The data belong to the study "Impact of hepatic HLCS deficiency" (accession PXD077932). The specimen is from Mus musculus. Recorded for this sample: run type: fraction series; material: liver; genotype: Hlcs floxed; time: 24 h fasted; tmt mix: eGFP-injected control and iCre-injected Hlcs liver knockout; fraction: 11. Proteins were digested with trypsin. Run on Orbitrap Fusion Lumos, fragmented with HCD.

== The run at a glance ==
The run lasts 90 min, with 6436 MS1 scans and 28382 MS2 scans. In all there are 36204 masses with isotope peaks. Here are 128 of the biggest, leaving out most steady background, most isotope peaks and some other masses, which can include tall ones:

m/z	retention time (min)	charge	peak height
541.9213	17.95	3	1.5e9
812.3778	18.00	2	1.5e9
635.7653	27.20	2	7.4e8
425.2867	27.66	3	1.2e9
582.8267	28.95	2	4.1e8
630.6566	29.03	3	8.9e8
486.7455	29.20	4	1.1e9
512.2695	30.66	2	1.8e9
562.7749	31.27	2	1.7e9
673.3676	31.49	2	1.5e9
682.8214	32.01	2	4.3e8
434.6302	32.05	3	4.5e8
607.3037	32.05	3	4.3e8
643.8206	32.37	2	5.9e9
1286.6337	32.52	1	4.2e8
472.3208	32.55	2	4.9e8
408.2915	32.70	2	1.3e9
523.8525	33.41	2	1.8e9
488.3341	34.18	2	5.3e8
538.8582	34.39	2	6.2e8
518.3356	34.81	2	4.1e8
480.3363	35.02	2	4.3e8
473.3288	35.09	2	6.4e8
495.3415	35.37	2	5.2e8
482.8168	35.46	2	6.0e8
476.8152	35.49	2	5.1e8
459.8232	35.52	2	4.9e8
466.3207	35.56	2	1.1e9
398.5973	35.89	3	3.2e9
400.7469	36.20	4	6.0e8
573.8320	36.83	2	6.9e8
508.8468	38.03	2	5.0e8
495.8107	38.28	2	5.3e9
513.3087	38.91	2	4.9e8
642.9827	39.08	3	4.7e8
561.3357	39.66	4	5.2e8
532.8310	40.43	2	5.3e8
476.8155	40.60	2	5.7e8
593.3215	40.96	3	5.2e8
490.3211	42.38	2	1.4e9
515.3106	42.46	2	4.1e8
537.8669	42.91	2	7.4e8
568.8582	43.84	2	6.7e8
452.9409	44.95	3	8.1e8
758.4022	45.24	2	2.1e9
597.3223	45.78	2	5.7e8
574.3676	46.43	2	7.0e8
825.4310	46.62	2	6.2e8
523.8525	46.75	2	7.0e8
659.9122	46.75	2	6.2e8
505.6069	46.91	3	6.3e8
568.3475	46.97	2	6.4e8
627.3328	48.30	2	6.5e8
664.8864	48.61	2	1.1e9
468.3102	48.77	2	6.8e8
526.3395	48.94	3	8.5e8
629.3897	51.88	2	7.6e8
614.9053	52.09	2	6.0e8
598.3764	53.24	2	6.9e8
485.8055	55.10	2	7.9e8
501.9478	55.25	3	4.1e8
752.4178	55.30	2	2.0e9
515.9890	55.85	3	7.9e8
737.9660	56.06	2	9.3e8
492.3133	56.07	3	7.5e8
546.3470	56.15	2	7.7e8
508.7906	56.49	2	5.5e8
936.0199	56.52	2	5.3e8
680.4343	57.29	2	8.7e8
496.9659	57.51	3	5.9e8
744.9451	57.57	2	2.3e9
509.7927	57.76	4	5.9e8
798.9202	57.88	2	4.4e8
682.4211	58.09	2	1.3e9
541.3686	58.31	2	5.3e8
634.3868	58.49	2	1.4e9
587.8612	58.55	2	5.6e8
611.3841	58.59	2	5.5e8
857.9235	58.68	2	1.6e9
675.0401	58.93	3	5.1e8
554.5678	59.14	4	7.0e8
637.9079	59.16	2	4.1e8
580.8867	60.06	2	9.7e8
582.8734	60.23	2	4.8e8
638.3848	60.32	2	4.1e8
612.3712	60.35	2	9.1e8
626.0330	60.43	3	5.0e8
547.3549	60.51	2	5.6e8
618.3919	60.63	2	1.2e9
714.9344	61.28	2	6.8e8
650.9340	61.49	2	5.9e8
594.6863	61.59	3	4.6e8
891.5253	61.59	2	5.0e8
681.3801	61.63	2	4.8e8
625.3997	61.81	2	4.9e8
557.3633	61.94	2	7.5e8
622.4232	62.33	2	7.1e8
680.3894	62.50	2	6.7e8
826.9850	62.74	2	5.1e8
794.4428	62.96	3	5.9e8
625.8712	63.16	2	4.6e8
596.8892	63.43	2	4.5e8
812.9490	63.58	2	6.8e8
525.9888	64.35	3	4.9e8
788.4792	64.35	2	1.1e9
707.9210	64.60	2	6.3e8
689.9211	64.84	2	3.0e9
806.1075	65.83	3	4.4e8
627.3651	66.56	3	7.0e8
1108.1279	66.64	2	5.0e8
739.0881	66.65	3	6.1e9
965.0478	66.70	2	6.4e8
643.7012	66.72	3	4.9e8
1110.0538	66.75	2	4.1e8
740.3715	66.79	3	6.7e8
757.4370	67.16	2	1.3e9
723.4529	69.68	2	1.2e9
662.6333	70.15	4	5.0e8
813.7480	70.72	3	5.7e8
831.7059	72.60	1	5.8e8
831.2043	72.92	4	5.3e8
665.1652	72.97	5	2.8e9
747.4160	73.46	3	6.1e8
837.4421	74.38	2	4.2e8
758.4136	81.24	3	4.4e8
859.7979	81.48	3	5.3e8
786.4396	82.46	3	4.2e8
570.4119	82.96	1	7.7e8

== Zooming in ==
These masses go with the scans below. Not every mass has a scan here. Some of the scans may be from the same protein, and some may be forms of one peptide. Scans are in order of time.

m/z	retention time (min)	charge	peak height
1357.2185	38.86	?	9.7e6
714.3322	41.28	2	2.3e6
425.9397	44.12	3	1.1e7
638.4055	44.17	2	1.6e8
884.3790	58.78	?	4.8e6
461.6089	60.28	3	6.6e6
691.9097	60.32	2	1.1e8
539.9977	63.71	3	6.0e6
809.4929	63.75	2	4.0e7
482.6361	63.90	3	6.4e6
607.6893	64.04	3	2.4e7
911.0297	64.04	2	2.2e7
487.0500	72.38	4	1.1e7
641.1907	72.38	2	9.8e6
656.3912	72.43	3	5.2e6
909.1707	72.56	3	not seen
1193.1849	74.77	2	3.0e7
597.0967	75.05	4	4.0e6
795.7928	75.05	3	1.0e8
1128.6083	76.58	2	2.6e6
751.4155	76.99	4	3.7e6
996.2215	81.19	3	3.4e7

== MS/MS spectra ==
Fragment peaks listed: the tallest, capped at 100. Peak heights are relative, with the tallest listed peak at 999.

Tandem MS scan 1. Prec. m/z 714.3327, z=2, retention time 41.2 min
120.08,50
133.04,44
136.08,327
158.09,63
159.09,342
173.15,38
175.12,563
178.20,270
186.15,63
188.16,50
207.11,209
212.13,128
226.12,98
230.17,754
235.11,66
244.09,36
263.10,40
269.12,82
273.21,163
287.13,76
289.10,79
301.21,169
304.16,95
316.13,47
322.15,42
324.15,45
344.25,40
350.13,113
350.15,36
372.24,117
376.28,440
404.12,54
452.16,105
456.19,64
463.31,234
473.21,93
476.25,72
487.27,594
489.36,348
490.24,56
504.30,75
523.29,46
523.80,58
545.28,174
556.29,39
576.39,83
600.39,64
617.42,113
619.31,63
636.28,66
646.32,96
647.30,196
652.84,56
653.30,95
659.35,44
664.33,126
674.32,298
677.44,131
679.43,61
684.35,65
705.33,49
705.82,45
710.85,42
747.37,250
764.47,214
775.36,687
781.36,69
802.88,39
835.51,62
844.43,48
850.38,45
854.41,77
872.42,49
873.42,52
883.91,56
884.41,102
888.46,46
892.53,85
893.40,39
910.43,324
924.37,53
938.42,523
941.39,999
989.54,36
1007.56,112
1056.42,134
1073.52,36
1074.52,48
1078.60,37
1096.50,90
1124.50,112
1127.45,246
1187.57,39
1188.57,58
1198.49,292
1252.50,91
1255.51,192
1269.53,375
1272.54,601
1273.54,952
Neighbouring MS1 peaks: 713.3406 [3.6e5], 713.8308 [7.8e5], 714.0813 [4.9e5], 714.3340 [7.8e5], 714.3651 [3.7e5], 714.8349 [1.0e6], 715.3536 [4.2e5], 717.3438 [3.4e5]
Identified fragments:
- imm. C(cam), 133.04
- imm. Y, 136.08
- y1-NH3, 158.09
- imm. W, 159.09
- y1, 175.12
- intact tag, 230.17
- a1, 273.21
- y2-NH3, 287.13
- b1, 301.21
- y2, 304.16
- a2, 344.25
- b2, 372.24
- int(DC[+57.0215]Q), 404.12
- int(C[+57.0215]QY), 452.16
- y3-NH3, 473.21
- b3, 487.27
- y3, 490.24
- a4, 619.31
- y4-NH3, 636.28
- b4, 647.30
- y4, 653.30
- precursor-H2O++, 705.33
- precursor-NH3++, 705.82
- a5, 747.37
- b5, 775.36
- y5, 781.36
- a6, 910.43
- y6-NH3, 924.37
- b6, 938.42
- y6, 941.39
- y7, 1056.42
- a7, 1096.50
- b7, 1124.50
- y8, 1127.45
Peptide: [+229.1629]-AADC[+57.0215]QYWER [99%]

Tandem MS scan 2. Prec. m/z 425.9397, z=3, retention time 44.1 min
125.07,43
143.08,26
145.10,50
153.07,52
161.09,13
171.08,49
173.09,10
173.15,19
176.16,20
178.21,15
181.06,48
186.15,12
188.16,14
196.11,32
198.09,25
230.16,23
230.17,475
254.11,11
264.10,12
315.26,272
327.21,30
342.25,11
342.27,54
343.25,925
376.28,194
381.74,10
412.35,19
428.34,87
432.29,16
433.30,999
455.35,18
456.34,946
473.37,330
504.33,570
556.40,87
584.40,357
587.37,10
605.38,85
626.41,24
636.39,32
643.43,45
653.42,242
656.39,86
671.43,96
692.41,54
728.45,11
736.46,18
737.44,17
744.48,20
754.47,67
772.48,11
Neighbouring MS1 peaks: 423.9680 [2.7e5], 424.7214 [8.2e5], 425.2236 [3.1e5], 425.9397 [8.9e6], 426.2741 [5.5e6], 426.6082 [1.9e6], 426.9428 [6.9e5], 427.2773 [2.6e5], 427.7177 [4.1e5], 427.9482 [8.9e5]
Identified fragments:
- int(TA-CO), 145.10
- int(TA), 173.09
- intact tag, 230.17
- a1, 315.26
- b1, 343.25
- y1, 376.28
- a2, 428.34
- y2, 433.30
- b2, 456.34
- y3, 504.33
- a3, 556.40
- b3, 584.40
- y4-H2O, 587.37
- y4, 605.38
- a4, 643.43
- b4-H2O, 653.42
- b4, 671.43
- y5, 692.41
- a5, 744.48
- b5-H2O, 754.47
- b5, 772.48
Peptide: [+229.1629]-ILQSTAGK[+229.1629] [99%]

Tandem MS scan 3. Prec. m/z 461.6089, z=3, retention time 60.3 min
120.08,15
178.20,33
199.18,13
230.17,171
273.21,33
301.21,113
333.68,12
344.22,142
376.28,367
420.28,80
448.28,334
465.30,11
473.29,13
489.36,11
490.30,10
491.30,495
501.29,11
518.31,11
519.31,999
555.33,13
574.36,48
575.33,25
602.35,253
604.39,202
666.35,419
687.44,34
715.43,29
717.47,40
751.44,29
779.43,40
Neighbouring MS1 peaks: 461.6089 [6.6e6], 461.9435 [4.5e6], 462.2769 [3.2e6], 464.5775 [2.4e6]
Identified fragments:
- imm. F, 120.08
- intact tag, 230.17
- a1, 273.21
- b1, 301.21
- y1, 376.28
- a2, 420.28
- b2, 448.28
- y2-H2O, 473.29
- y2, 491.30
- b3, 519.31
- b4-CH4SO, 602.35
- y3, 604.39
- b4, 666.35
- b5-CH4SO, 715.43
- y4, 717.47
- a5, 751.44
- b5, 779.43
Peptide: [+229.1629]-AFAM[+15.9949]IIDK[+229.1629] [99%]

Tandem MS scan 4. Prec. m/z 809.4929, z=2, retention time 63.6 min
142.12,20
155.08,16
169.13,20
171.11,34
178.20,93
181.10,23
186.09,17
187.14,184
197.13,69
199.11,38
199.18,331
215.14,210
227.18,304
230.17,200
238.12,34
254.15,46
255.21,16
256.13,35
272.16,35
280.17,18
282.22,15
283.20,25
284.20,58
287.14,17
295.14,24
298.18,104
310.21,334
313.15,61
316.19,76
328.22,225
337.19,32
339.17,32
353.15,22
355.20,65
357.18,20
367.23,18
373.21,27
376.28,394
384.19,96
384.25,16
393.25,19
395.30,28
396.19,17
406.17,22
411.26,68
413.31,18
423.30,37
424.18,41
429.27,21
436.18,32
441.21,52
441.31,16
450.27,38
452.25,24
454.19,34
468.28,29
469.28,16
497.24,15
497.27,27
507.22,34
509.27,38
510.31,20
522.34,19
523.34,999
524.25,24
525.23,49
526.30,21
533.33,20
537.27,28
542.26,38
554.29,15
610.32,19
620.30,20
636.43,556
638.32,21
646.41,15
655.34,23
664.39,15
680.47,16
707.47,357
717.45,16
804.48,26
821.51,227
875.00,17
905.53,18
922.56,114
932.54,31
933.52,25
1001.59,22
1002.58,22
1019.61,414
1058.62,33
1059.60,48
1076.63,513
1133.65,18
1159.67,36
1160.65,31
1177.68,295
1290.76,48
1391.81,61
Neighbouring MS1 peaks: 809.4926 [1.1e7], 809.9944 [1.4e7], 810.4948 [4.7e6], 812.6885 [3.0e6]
Identified fragments:
- int(GP), 155.08
- int(PT-CO), 171.11
- int(PT-H2O), 181.10
- int(NA), 186.09
- int(IT-CO), 187.14
- int(IT-H2O), 197.13
- int(PT), 199.11
- a2, 199.18
- int(IT), 215.14
- b2, 227.18
- intact tag, 230.17
- int(TGP-H2O), 238.12
- int(LTG-H2O), 254.15
- int(TGP), 256.13
- int(LTG), 272.16
- int(TNA), 287.14
- int(PTN-H2O), 295.14
- int(TLT-H2O), 298.18
- b3-H2O, 310.21
- int(PTN), 313.15
- int(TLT), 316.19
- b3, 328.22
- int(TGPT), 357.18
- int(TLTG), 373.21
- y1, 376.28
- int(PTNA), 384.19
- a4, 413.31
- b4-H2O, 423.30
- int(ITLT), 429.27
- b4, 441.31
- int(PTNAI), 497.27
- y7++, 510.31
- y2, 523.34
- y3, 636.43
- y4, 707.47
- y5-NH3, 804.48
- y5, 821.51
- y6-NH3, 905.53
- y6, 922.56
- y7-H2O, 1001.59
- y7-NH3, 1002.58
- y7, 1019.61
- y8-H2O, 1058.62
- y8-NH3, 1059.60
- y8, 1076.63
- y9-H2O, 1159.67
- y9-NH3, 1160.65
- y9, 1177.68
- y10, 1290.76
- y11, 1391.81
Peptide: IITLTGPTNAIFK[+229.1629] [99%]

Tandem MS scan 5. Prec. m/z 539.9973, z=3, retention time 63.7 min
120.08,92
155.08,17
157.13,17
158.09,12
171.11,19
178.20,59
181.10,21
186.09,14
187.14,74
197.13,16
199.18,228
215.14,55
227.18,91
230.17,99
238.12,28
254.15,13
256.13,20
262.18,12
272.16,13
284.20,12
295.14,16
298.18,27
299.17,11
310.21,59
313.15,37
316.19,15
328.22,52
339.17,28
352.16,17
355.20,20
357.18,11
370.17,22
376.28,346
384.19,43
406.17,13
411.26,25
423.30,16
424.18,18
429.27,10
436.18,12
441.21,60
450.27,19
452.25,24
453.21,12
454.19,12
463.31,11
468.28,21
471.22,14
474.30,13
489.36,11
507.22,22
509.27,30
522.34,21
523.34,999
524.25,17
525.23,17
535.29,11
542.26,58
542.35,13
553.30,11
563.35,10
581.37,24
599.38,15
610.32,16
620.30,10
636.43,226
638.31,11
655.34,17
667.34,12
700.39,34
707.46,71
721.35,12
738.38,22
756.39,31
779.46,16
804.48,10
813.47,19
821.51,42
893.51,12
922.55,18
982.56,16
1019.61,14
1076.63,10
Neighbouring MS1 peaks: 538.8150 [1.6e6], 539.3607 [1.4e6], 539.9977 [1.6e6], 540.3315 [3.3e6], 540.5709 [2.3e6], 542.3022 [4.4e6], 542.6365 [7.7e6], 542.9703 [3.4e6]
Same neutral mass as scan 4, at another charge and at about the same time. Shared peaks include that scan's y1, y2, y3, y4, y5, y6, y7 and y8.
Identified fragments:
- imm. F, 120.08
- int(GP), 155.08
- int(NA-CO), 158.09
- int(NA), 186.09
- int(IT-CO), 187.14
- int(IT-H2O), 197.13
- a2, 199.18
- int(IT), 215.14
- b2, 227.18
- intact tag, 230.17
- int(TGP-H2O), 238.12
- int(LTG-H2O), 254.15
- int(TGP), 256.13
- y2++, 262.18
- int(LTG), 272.16
- int(PTN-H2O), 295.14
- int(TLT-H2O), 298.18
- int(NAI), 299.17
- b3-H2O, 310.21
- int(PTN), 313.15
- int(TLT), 316.19
- b3, 328.22
- int(TGPT), 357.18
- int(GPTN), 370.17
- y1, 376.28
- int(PTNA), 384.19
- y5++, 411.26
- b4-H2O, 423.30
- int(ITLT), 429.27
- y2, 523.34
- b5, 542.35
- b6-H2O, 581.37
- b6, 599.38
- y3, 636.43
- y4, 707.46
- b8-H2O, 779.46
- y5-NH3, 804.48
- y5, 821.51
- b9-H2O, 893.51
- y6, 922.55
- b10, 982.56
- y7, 1019.61
- y8, 1076.63
Peptide: IITLTGPTNAIFK[+229.1629] [99%]

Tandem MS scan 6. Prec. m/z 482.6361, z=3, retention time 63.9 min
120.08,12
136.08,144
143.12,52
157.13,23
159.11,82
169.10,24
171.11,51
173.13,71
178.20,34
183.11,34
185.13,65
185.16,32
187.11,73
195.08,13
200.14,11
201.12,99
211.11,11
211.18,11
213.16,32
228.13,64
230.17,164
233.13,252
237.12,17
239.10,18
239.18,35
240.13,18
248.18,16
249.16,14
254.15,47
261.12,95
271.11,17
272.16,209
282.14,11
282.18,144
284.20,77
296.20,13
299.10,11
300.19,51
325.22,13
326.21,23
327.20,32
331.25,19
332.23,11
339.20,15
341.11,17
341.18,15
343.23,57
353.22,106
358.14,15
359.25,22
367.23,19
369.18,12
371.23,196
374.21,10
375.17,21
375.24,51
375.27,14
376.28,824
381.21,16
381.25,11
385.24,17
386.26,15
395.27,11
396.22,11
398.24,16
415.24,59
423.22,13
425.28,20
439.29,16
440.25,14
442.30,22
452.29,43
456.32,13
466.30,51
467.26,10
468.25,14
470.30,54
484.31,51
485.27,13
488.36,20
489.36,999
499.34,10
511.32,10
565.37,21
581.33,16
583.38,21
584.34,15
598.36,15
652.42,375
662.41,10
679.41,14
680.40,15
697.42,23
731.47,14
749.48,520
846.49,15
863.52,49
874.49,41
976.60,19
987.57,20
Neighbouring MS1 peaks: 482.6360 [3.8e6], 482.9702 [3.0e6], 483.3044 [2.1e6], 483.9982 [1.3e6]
Identified fragments:
- imm. Y, 136.08
- int(AV-CO), 143.12
- int(LA-CO), 157.13
- a2, 159.11
- b2-H2O, 169.10
- int(AV), 171.11
- int(SL-CO), 173.13
- int(SL-H2O), 183.11
- int(LA), 185.13
- int(VL-CO), 185.16
- b2, 187.11
- int(LN-CO), 200.14
- int(SL), 201.12
- int(VL), 213.16
- int(LN), 228.13
- intact tag, 230.17
- int(PY-CO), 233.13
- int(SLA-H2O), 254.15
- int(PY), 261.12
- int(SLA), 272.16
- b3-H2O, 282.18
- int(LAV), 284.20
- b3, 300.19
- int(VLN), 327.20
- a4, 343.23
- b4-H2O, 353.22
- y1-NH3, 359.25
- b4, 371.23
- int(PYI), 374.21
- int(NPY), 375.17
- y4++, 375.24
- y1, 376.28
- int(AVLN), 398.24
- a5, 442.30
- b5-H2O, 452.29
- b5, 470.30
- y2, 489.36
- b6-H2O, 565.37
- b6, 583.38
- y3, 652.42
- b7-H2O, 679.41
- b7-NH3, 680.40
- b7, 697.42
- y4-H2O, 731.47
- y4, 749.48
- y5-NH3, 846.49
- y5, 863.52
- y6, 976.60
Peptide: VSLAVLNPYIK[+229.1629] [99%]

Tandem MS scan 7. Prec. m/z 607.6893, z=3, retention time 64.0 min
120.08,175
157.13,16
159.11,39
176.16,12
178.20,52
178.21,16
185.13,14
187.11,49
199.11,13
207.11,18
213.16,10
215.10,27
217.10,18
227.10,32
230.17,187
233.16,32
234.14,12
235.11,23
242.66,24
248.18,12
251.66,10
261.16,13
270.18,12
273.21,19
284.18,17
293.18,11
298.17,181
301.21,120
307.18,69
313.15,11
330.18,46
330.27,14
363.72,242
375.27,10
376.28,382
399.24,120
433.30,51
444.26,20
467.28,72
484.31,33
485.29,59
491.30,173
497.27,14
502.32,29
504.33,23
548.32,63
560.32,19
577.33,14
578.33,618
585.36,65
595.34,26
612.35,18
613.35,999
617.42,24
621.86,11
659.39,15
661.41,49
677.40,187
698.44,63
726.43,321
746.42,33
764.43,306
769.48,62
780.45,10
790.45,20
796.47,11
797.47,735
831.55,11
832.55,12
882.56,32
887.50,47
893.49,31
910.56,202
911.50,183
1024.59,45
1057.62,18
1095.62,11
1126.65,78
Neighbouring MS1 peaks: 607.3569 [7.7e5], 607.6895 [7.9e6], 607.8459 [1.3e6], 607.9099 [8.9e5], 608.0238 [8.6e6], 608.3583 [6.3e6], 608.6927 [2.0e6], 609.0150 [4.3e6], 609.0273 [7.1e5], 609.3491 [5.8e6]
Identified fragments:
- imm. F, 120.08
- int(LA-CO), 157.13
- int(SV-CO), 159.11
- int(LA), 185.13
- int(SV), 187.11
- int(FS-CO), 207.11
- int(FS-H2O), 217.10
- intact tag, 230.17
- int(LF-CO), 233.16
- int(FS), 235.11
- int(LF), 261.16
- a1, 273.21
- b1, 301.21
- int(PSQ), 313.15
- y1, 376.28
- b3-H2O, 467.28
- b3, 485.29
- y2, 491.30
- int(PSQLA), 497.27
- y3-H2O, 560.32
- y3, 578.33
- a4, 585.36
- b4-H2O, 595.34
- b4, 613.35
- y4-H2O, 659.39
- y4, 677.40
- a5, 698.44
- b5, 726.43
- y5-H2O, 746.42
- y5, 764.43
- a6, 769.48
- b6-NH3, 780.45
- b6, 797.47
- a7, 882.56
- y6-H2O, 893.49
- b7, 910.56
- y6, 911.50
- y7, 1024.59
- b8, 1057.62
- y8, 1095.62
- b9-H2O, 1126.65
Peptide: [+229.1629]-APSQLALFSVSDK[+229.1629] [99%]

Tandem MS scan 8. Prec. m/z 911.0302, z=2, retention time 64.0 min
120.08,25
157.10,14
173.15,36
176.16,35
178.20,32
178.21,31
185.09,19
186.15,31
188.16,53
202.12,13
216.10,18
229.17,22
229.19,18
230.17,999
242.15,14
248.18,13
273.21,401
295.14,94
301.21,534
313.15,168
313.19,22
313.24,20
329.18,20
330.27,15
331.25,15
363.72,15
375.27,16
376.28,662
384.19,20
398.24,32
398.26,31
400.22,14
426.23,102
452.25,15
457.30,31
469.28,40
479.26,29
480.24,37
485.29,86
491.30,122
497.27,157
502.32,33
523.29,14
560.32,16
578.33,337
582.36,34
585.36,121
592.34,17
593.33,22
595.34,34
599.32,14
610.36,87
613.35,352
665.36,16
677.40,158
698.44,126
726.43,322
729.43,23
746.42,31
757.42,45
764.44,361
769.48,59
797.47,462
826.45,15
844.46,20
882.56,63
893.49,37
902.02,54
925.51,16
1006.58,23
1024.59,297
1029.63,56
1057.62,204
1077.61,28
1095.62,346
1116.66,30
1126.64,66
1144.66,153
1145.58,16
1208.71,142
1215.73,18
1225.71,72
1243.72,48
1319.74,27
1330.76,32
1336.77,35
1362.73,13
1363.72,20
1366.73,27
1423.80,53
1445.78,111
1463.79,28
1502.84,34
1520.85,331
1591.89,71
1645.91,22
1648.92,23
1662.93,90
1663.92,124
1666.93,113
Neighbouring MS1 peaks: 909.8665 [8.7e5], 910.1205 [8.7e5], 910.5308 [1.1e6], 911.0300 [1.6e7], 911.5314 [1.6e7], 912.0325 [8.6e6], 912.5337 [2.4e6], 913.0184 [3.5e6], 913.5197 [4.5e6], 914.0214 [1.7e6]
The same neutral mass as scan 7, at another charge and at about the same time. The peaks in common include that scan's b8, y1, y2, y3, y4, y5, y7 and y8.
Identified fragments:
- imm. F, 120.08
- int(PS-CO), 157.10
- int(PS), 185.09
- int(SQ), 216.10
- intact tag, 230.17
- int(QL), 242.15
- a1, 273.21
- int(PSQ-H2O), 295.14
- b1, 301.21
- int(PSQ), 313.15
- int(QLA), 313.19
- int(SQL), 329.18
- y1, 376.28
- b2, 398.26
- int(SQLA), 400.22
- int(PSQL), 426.23
- a3, 457.30
- b3, 485.29
- y2, 491.30
- int(PSQLA), 497.27
- y3-H2O, 560.32
- y3, 578.33
- a4, 585.36
- b4-H2O, 595.34
- int(PSQLAL), 610.36
- b4, 613.35
- y4, 677.40
- a5, 698.44
- b5, 726.43
- y5-H2O, 746.42
- y5, 764.44
- a6, 769.48
- b6, 797.47
- y6-H2O, 893.49
- precursor-H2O++, 902.02
- y7-H2O, 1006.58
- y7, 1024.59
- a8, 1029.63
- b8, 1057.62
- y8-H2O, 1077.61
- y8, 1095.62
- a9, 1116.66
- b9-H2O, 1126.64
- b9, 1144.66
- y9, 1208.71
- a10, 1215.73
- b10-H2O, 1225.71
- b10, 1243.72
- y10-NH3, 1319.74
- b11, 1330.76
- y10, 1336.77
- y11, 1423.80
- b12, 1445.78
- y12-H2O, 1502.84
- y12, 1520.85
Peptide: [+229.1629]-APSQLALFSVSDK[+229.1629] [99%]

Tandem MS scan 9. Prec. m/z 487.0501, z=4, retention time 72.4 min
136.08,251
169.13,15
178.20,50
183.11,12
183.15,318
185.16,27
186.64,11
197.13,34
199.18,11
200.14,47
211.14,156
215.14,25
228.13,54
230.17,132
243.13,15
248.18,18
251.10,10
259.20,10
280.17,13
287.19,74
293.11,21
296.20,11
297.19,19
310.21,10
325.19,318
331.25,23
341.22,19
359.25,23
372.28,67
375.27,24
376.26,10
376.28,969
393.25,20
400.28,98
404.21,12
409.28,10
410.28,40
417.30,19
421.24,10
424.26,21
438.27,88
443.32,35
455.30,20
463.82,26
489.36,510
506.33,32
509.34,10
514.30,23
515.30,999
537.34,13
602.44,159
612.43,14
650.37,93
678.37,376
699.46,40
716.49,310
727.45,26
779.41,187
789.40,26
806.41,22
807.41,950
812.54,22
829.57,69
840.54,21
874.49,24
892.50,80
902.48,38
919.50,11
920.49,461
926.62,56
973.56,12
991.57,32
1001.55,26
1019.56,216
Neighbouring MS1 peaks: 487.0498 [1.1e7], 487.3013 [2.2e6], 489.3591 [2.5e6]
Identified fragments:
- imm. Y, 136.08
- int(VP-CO), 169.13
- int(PI-CO), 183.15
- int(VP), 197.13
- int(IN-CO), 200.14
- int(PI), 211.14
- int(EI-CO), 215.14
- int(IN), 228.13
- intact tag, 230.17
- int(EI), 243.13
- a1, 259.20
- b1, 287.19
- int(YE), 293.11
- int(IVP), 310.21
- int(PIN), 325.19
- int(INL), 341.22
- y1-NH3, 359.25
- a2, 372.28
- y1, 376.28
- b2, 400.28
- int(VPIN), 424.26
- int(PINL), 438.27
- y6-NH3++, 455.30
- y6++, 463.82
- y2, 489.36
- b3, 515.30
- y3, 602.44
- a4, 650.37
- b4, 678.37
- y4-NH3, 699.46
- y4, 716.49
- a5, 779.41
- b5-H2O, 789.40
- b5, 807.41
- y5-NH3, 812.54
- y5, 829.57
- a6, 892.50
- b6-H2O, 902.48
- b6, 920.49
- y6, 926.62
- a7, 991.57
- b7-H2O, 1001.55
- b7, 1019.56
Peptide: [+229.1629]-GIDYEIVPINLIK[+229.1629] [99%]

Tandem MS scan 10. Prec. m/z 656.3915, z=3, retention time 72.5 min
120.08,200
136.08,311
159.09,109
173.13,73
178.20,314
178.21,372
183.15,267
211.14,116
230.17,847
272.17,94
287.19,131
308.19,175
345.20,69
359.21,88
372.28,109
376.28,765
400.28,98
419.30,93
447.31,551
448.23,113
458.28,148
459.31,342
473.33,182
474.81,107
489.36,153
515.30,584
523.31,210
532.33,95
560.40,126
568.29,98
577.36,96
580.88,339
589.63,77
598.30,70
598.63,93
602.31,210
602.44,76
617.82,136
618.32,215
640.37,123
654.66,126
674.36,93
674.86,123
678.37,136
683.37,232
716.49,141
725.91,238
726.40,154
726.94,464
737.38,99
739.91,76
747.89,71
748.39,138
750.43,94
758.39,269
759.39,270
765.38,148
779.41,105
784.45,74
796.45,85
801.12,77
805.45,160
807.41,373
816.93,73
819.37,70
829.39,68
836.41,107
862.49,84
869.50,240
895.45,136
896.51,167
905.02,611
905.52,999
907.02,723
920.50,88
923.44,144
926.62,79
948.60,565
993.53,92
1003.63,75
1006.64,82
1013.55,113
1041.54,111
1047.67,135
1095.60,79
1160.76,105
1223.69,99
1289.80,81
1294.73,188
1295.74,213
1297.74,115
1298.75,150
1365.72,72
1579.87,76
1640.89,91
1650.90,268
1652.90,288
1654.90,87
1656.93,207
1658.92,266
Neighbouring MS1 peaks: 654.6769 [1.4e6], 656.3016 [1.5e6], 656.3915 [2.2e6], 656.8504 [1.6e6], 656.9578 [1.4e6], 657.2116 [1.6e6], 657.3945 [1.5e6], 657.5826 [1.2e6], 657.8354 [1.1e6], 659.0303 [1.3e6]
Identified fragments: nothing assigned
Peptide: no confident match

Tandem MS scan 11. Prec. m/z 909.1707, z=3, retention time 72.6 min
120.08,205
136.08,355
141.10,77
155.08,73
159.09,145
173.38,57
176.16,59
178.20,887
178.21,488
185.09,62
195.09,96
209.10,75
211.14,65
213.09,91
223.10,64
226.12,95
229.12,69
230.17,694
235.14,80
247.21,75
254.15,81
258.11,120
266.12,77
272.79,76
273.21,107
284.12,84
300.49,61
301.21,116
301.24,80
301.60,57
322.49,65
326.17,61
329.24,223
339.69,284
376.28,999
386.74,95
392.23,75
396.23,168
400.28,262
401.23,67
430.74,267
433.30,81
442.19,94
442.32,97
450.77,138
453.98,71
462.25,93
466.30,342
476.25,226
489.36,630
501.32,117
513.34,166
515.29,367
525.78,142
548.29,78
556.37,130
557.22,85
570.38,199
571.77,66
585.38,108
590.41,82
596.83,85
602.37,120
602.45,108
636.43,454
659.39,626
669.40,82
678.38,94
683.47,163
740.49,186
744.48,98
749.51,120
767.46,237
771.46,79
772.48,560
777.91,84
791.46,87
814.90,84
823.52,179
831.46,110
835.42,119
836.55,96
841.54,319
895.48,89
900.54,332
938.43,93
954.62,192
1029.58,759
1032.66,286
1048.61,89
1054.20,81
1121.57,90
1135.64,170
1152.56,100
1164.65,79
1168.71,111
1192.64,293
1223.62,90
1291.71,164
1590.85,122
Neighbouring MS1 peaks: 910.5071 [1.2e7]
Identified fragments:
- imm. F, 120.08
- imm. Y, 136.08
- intact tag, 230.17
- a1, 273.21
- b1, 301.21
- y1, 376.28
- b2, 400.28
- y2, 489.36
- b3, 501.32
- b4, 602.37
- y3, 636.43
- b5, 659.39
- a6, 744.48
- b6, 772.48
- b7, 900.54
- b8, 1029.58
- y6, 1048.61
- y7, 1135.64
- a9, 1164.65
- b9, 1192.64
- b10, 1291.71
- b13, 1590.85
Peptide: [+229.1629]-AVTTGLQEYVEAVSFQHFIK[+229.1629] [99%]

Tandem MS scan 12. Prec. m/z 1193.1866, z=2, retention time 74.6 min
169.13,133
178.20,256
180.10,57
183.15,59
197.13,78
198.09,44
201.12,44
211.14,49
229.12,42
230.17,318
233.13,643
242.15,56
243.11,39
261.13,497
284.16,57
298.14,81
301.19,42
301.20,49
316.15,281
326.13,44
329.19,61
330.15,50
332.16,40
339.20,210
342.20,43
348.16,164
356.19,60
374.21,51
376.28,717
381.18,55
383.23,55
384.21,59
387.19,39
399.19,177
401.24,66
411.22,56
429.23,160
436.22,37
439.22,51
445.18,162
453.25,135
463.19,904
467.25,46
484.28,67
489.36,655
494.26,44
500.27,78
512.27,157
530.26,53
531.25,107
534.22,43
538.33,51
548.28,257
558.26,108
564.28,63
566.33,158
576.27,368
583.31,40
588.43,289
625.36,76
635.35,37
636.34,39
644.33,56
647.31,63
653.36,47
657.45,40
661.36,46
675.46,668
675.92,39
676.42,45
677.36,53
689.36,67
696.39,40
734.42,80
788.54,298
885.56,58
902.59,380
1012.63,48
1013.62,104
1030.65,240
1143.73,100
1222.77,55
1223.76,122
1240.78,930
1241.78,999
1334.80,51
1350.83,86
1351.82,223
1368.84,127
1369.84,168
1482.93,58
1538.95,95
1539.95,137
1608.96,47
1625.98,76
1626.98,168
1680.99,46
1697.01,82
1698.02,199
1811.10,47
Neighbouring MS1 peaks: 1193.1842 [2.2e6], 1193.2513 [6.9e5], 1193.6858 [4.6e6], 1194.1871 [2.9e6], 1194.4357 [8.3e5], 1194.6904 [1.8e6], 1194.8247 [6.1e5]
Identified fragments:
- int(PL-CO), 183.15
- b2-CH4SO, 197.13
- int(IS), 201.12
- int(PL), 211.14
- int(DL), 229.12
- intact tag, 230.17
- a2, 233.13
- int(IQ), 242.15
- int(QN), 243.11
- b2, 261.13
- b3-CH4SO, 284.16
- int(ISD-H2O), 298.14
- int(ISD), 316.15
- b3-H2O, 330.15
- int(IQP), 339.20
- int(DLI), 342.20
- b3, 348.16
- int(LQN), 356.19
- y1, 376.28
- b4-CH4SO, 399.19
- int(ISDL), 429.23
- b4-H2O, 445.18
- int(PLQN), 453.25
- b4, 463.19
- y2, 489.36
- b5-CH4SO, 512.27
- a5, 548.28
- b5-H2O, 558.26
- int(PLQNL), 566.33
- b5, 576.27
- y3, 588.43
- b6-CH4SO, 625.36
- int(PLQNLS), 653.36
- y4-H2O, 657.45
- a6, 661.36
- y4, 675.46
- y10-H2O++, 675.92
- y10-H2O++ 13C, 676.42
- b6, 689.36
- b7-CH4SO, 696.39
- y5, 788.54
- y6-NH3, 885.56
- y6, 902.59
- y7-H2O, 1012.63
- y7-NH3, 1013.62
- y7, 1030.65
- y8, 1143.73
- y9-H2O, 1222.77
- y9-NH3, 1223.76
- y9, 1240.78
- y9 13C, 1241.78
- y10-H2O, 1350.83
- y10-NH3, 1351.82
- y10, 1368.84
- y10 13C, 1369.84
- y12, 1538.95
- y12 13C, 1539.95
- y13-NH3, 1608.96
- y13, 1625.98
- y14, 1697.01
Peptide: M[+15.9949]ISDLIASGIQPLQNLSVLK[+229.1629] [99%]

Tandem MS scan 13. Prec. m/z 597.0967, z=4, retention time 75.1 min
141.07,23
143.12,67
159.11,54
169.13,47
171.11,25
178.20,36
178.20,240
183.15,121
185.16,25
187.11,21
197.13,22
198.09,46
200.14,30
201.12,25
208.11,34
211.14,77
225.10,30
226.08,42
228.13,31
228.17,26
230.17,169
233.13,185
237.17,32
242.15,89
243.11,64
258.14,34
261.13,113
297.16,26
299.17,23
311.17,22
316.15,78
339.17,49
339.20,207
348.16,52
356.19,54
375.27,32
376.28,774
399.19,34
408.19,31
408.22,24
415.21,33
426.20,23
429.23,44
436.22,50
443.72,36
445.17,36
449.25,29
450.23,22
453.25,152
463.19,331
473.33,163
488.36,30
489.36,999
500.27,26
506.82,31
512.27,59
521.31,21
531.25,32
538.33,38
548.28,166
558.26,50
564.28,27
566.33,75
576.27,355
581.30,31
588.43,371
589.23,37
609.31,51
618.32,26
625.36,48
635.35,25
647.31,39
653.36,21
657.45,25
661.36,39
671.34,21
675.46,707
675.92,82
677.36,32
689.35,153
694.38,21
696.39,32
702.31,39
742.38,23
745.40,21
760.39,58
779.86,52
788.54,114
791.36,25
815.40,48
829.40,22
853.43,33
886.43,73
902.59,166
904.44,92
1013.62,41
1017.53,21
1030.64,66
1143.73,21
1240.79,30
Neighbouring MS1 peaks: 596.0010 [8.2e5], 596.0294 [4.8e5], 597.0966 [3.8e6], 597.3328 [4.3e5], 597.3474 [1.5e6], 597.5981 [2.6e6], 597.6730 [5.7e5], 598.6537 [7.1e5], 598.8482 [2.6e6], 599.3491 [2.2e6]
The same neutral mass as scan 12, at another charge and at about the same time. Shared peaks include scan 12's y2, y3, y4, y5, y6, y7, y8 and y9.
Identified fragments:
- int(GI-CO), 143.12
- int(SV-CO), 159.11
- int(GI), 171.11
- int(PL-CO), 183.15
- int(SV), 187.11
- b2-CH4SO, 197.13
- int(NL-CO), 200.14
- int(IS), 201.12
- int(PL), 211.14
- int(NL), 228.13
- intact tag, 230.17
- a2, 233.13
- int(IQ), 242.15
- int(QN), 243.11
- int(SGI), 258.14
- b2, 261.13
- int(GIQ), 299.17
- int(ISD), 316.15
- int(IQP), 339.20
- b3, 348.16
- int(LQN), 356.19
- y1, 376.28
- b4-CH4SO, 399.19
- int(ISDL), 429.23
- b4-H2O, 445.17
- int(PLQN), 453.25
- b4, 463.19
- y2, 489.36
- y7-H2O++, 506.82
- b5-CH4SO, 512.27
- a5, 548.28
- b5-H2O, 558.26
- int(PLQNL), 566.33
- b5, 576.27
- y3, 588.43
- b6-CH4SO, 625.36
- int(PLQNLS), 653.36
- y4-H2O, 657.45
- a6, 661.36
- b6-H2O, 671.34
- y4, 675.46
- y10-H2O++, 675.92
- b6, 689.35
- b7-CH4SO, 696.39
- b7-H2O, 742.38
- b7, 760.39
- y5, 788.54
- b9-H2O, 886.43
- y6, 902.59
- b9, 904.44
- y7-NH3, 1013.62
- b10, 1017.53
- y7, 1030.64
- y8, 1143.73
- y9, 1240.79
Peptide: M[+15.9949]ISDLIASGIQPLQNLSVLK[+229.1629] [99%]

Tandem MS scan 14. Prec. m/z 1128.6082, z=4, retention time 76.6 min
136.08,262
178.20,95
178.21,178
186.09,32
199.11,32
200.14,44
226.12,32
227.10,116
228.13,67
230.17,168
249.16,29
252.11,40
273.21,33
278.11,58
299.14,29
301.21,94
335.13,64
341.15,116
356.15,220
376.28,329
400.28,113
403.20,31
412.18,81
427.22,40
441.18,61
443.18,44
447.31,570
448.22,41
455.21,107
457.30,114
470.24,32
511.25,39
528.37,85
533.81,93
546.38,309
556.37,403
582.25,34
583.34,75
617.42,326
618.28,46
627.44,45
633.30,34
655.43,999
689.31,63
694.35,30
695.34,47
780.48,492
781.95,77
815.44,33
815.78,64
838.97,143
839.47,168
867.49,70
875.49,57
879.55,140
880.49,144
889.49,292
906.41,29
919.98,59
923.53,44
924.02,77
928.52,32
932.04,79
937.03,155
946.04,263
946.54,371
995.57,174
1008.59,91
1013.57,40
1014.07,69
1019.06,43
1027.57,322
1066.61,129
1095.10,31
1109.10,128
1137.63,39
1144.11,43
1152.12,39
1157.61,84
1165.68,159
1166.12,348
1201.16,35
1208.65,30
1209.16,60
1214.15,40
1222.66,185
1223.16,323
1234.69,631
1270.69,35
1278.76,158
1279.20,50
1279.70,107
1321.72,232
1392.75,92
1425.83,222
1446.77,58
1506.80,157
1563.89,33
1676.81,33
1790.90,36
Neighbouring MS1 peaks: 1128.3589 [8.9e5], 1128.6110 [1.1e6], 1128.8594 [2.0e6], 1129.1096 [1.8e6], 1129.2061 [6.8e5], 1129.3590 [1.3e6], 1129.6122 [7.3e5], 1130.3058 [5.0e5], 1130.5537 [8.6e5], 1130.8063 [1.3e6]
Identified fragments:
- imm. Y, 136.08
- int(NA), 186.09
- int(PE-CO), 199.11
- int(NL-CO), 200.14
- int(PQ), 226.12
- int(PE), 227.10
- int(NL), 228.13
- intact tag, 230.17
- int(HN), 252.11
- a1, 273.21
- int(YN), 278.11
- b1, 301.21
- int(YGN), 335.13
- int(PQD), 341.15
- int(PEE), 356.15
- y1, 376.28
- b2, 400.28
- int(PQDA), 412.18
- int(YYN), 441.18
- int(SPEE), 443.18
- y2, 447.31
- int(LYGN), 448.22
- int(PEEV), 455.21
- b3, 457.30
- int(PQDAV), 511.25
- y3-H2O, 528.37
- y3, 546.38
- b4, 556.37
- y4, 617.42
- int(PEEVY), 618.28
- a5, 627.44
- b5, 655.43
- int(PEEVYA), 689.31
- y5, 780.48
- b13++, 781.95
- b14++, 838.97
- b14++ 13C, 839.47
- y6, 879.55
- b15-H2O++, 880.49
- b15++, 889.49
- b16-H2O++, 937.03
- b16++, 946.04
- b16++ 13C, 946.54
- b8, 995.57
- y7, 1008.59
- b17-NH3++, 1019.06
- b17++, 1027.57
- b9, 1066.61
- b18++, 1109.10
- y8, 1137.63
- b19-NH3++, 1157.61
- b10, 1165.68
- b19++, 1166.12
- b20-NH3++, 1214.15
- b20++, 1222.66
- b20++ 13C, 1223.16
- y9, 1234.69
- b21-NH3++, 1270.69
- b11, 1278.76
- b21++, 1279.20
- b21++ 13C, 1279.70
- y10, 1321.72
- y11, 1392.75
- b12, 1425.83
- y12, 1506.80
Peptide: [+229.1629]-AVGVVPQDAVLFHNTIYYNLLYGNINASPEEVYAVAK[+229.1629] selected as M+1 [98%]

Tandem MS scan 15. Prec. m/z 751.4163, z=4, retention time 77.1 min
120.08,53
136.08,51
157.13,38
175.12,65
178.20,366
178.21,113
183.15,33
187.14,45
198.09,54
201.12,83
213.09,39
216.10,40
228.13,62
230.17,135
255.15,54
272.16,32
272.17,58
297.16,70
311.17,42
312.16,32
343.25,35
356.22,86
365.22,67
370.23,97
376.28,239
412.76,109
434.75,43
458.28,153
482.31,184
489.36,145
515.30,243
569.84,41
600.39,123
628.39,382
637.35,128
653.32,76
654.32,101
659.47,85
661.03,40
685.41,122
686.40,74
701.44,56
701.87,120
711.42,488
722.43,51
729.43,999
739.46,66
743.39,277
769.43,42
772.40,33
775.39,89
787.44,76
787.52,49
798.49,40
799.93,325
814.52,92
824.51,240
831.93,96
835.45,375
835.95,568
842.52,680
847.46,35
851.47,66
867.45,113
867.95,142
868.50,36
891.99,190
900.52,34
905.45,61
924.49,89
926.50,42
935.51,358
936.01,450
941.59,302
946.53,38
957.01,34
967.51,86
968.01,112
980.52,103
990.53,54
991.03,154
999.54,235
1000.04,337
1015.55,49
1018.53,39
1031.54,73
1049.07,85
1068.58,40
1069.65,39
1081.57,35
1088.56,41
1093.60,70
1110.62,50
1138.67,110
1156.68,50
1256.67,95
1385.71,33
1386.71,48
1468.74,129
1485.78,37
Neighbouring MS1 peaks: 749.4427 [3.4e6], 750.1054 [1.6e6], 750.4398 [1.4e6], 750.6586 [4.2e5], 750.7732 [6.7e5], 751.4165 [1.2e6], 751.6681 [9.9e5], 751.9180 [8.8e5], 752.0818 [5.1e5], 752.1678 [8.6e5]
Identified fragments:
- imm. Y, 136.08
- y1, 175.12
- int(QS-H2O), 198.09
- int(SL), 201.12
- int(QS), 216.10
- int(VQ), 228.13
- intact tag, 230.17
- y2-NH3, 255.15
- int(GIT), 272.16
- y2, 272.17
- b1, 343.25
- y6++, 370.23
- y7++, 434.75
- b2, 458.28
- y4, 482.31
- b3, 515.30
- a4, 600.39
- b4, 628.39
- y10++, 637.35
- a5, 701.44
- y11++, 701.87
- b5-H2O, 711.42
- y6-NH3, 722.43
- b5, 729.43
- y6, 739.46
- y12-CH4SO++, 743.39
- y12++, 775.39
- y13-CH4SO++, 799.93
- a6, 814.52
- b6-H2O, 824.51
- y13++, 831.93
- y14-CH4SO++, 835.45
- y14-CH4SO++ 13C, 835.95
- b6, 842.52
- y7-NH3, 851.47
- y14++, 867.45
- y14++ 13C, 867.95
- y7, 868.50
- y16-CH4SO++, 935.51
- y16-CH4SO++ 13C, 936.01
- b7, 941.59
- y16++, 967.51
- y16++ 13C, 968.01
- y8-NH3, 980.52
- y17-CH4SO++, 999.54
- y17-CH4SO++ 13C, 1000.04
- y17++, 1031.54
- b8, 1069.65
- y9-NH3, 1093.60
- y9, 1110.62
- b9-H2O, 1138.67
- b9, 1156.68
- y10-NH3, 1256.67
- y11-NH3, 1385.71
- y11-NH3 13C, 1386.71
- y12-CH4SO, 1485.78
Peptide: [+229.1629]-IDGITIVQSLAIM[+15.9949]EYLEETRPIPR [99%]

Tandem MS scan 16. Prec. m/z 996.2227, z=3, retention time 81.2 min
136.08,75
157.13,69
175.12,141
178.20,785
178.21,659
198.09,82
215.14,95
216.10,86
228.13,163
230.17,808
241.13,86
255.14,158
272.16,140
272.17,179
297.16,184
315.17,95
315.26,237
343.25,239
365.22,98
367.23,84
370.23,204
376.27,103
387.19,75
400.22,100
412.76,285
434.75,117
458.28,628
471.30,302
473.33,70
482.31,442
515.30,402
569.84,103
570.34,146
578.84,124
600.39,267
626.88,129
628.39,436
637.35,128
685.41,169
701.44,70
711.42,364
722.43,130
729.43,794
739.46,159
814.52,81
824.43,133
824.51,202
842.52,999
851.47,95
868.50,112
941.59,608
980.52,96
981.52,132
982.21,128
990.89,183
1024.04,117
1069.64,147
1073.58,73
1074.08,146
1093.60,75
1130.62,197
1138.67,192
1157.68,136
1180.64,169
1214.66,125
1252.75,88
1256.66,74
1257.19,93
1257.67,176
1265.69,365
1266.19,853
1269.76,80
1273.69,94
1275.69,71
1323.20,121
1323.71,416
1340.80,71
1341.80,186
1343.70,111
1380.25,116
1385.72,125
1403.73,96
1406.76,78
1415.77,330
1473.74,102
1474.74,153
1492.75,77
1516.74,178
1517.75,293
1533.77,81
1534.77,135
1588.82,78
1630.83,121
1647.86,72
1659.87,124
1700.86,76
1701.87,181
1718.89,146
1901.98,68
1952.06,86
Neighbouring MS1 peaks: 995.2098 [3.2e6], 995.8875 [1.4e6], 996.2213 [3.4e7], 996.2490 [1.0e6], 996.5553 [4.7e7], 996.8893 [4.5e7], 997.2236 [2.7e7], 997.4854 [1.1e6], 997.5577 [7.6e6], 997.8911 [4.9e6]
Against scan 15, this peptide measures about 15.99 Da lighter. Recurring here: that scan's y1, y2, y4, y6, y6++, y7, y7++ and y10++.
Identified fragments:
- imm. Y, 136.08
- y1, 175.12
- int(QS-H2O), 198.09
- int(IT), 215.14
- int(QS), 216.10
- int(VQ), 228.13
- intact tag, 230.17
- y2-NH3, 255.14
- int(GIT), 272.16
- y2, 272.17
- int(VQS-H2O), 297.16
- int(VQS), 315.17
- a1, 315.26
- b1, 343.25
- y6++, 370.23
- int(DGIT), 387.19
- int(QSLA), 400.22
- y7++, 434.75
- b2, 458.28
- y4, 482.31
- b3, 515.30
- a4, 600.39
- b4, 628.39
- y10++, 637.35
- a5, 701.44
- b5-H2O, 711.42
- y6-NH3, 722.43
- b5, 729.43
- y6, 739.46
- a6, 814.52
- b6-H2O, 824.51
- b6, 842.52
- y7-NH3, 851.47
- y7, 868.50
- b7, 941.59
- y8-NH3, 980.52
- b8, 1069.64
- y9-NH3, 1093.60
- b9-H2O, 1138.67
- y10-NH3, 1256.66
- b10, 1269.76
- y10, 1273.69
- b11, 1340.80
- y11-NH3, 1385.72
- y12-NH3, 1516.74
- y12-NH3 13C, 1517.75
- y12, 1533.77
- y12 13C, 1534.77
- y14-NH3, 1700.86
Peptide: [+229.1629]-IDGITIVQSLAIMEYLEETRPIPR [99%]

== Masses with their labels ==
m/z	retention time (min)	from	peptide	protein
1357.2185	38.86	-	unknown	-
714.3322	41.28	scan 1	[+229.1629]-AADC[+57.0215]QYWER	Psmb8
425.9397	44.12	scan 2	[+229.1629]-ILQSTAGK[+229.1629]	Gstz1
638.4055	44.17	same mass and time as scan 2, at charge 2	[+229.1629]-ILQSTAGK[+229.1629]	Gstz1
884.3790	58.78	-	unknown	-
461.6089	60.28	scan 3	[+229.1629]-AFAM[+15.9949]IIDK[+229.1629]	Pcbp1 (or a close relative)
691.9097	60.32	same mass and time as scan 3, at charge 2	[+229.1629]-AFAM[+15.9949]IIDK[+229.1629]	Pcbp1 (or a close relative)
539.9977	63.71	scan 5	IITLTGPTNAIFK[+229.1629]	Pcbp1
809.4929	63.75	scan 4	IITLTGPTNAIFK[+229.1629]	Pcbp1
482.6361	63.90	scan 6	VSLAVLNPYIK[+229.1629]	Atp5po
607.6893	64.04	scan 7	[+229.1629]-APSQLALFSVSDK[+229.1629]	Atic
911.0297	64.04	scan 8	[+229.1629]-APSQLALFSVSDK[+229.1629]	Atic
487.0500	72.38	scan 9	[+229.1629]-GIDYEIVPINLIK[+229.1629]	Gstz1
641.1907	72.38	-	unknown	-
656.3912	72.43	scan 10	unknown	-
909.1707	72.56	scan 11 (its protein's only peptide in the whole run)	[+229.1629]-AVTTGLQEYVEAVSFQHFIK[+229.1629]	Tsnax (rests on one peptide)
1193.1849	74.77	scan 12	M[+15.9949]ISDLIASGIQPLQNLSVLK[+229.1629]	Gstz1
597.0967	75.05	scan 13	M[+15.9949]ISDLIASGIQPLQNLSVLK[+229.1629]	Gstz1
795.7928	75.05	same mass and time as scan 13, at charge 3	M[+15.9949]ISDLIASGIQPLQNLSVLK[+229.1629]	Gstz1
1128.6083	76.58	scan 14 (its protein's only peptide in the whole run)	[+229.1629]-AVGVVPQDAVLFHNTIYYNLLYGNINASPEEVYAVAK[+229.1629] selected as M+1	Abcb7 (rests on one peptide)
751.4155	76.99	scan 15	[+229.1629]-IDGITIVQSLAIM[+15.9949]EYLEETRPIPR	Gstz1
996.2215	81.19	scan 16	[+229.1629]-IDGITIVQSLAIMEYLEETRPIPR	Gstz1

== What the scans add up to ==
- Scans 2, 9, 12, 13, 15 and 16: 4 peptides of Maleylacetoacetate isomerase (Gstz1, Q9WVL0). These scans cover residues 28-40, 64-87, 101-120 and 145-152 of its 216 residues.
- Scans 3, 4 and 5: 2 peptides of Poly(rC)-binding protein 1 (Pcbp1, P60335). These scans cover residues 58-78 of its 356 residues. 1 of the peptides could also come from a close relative.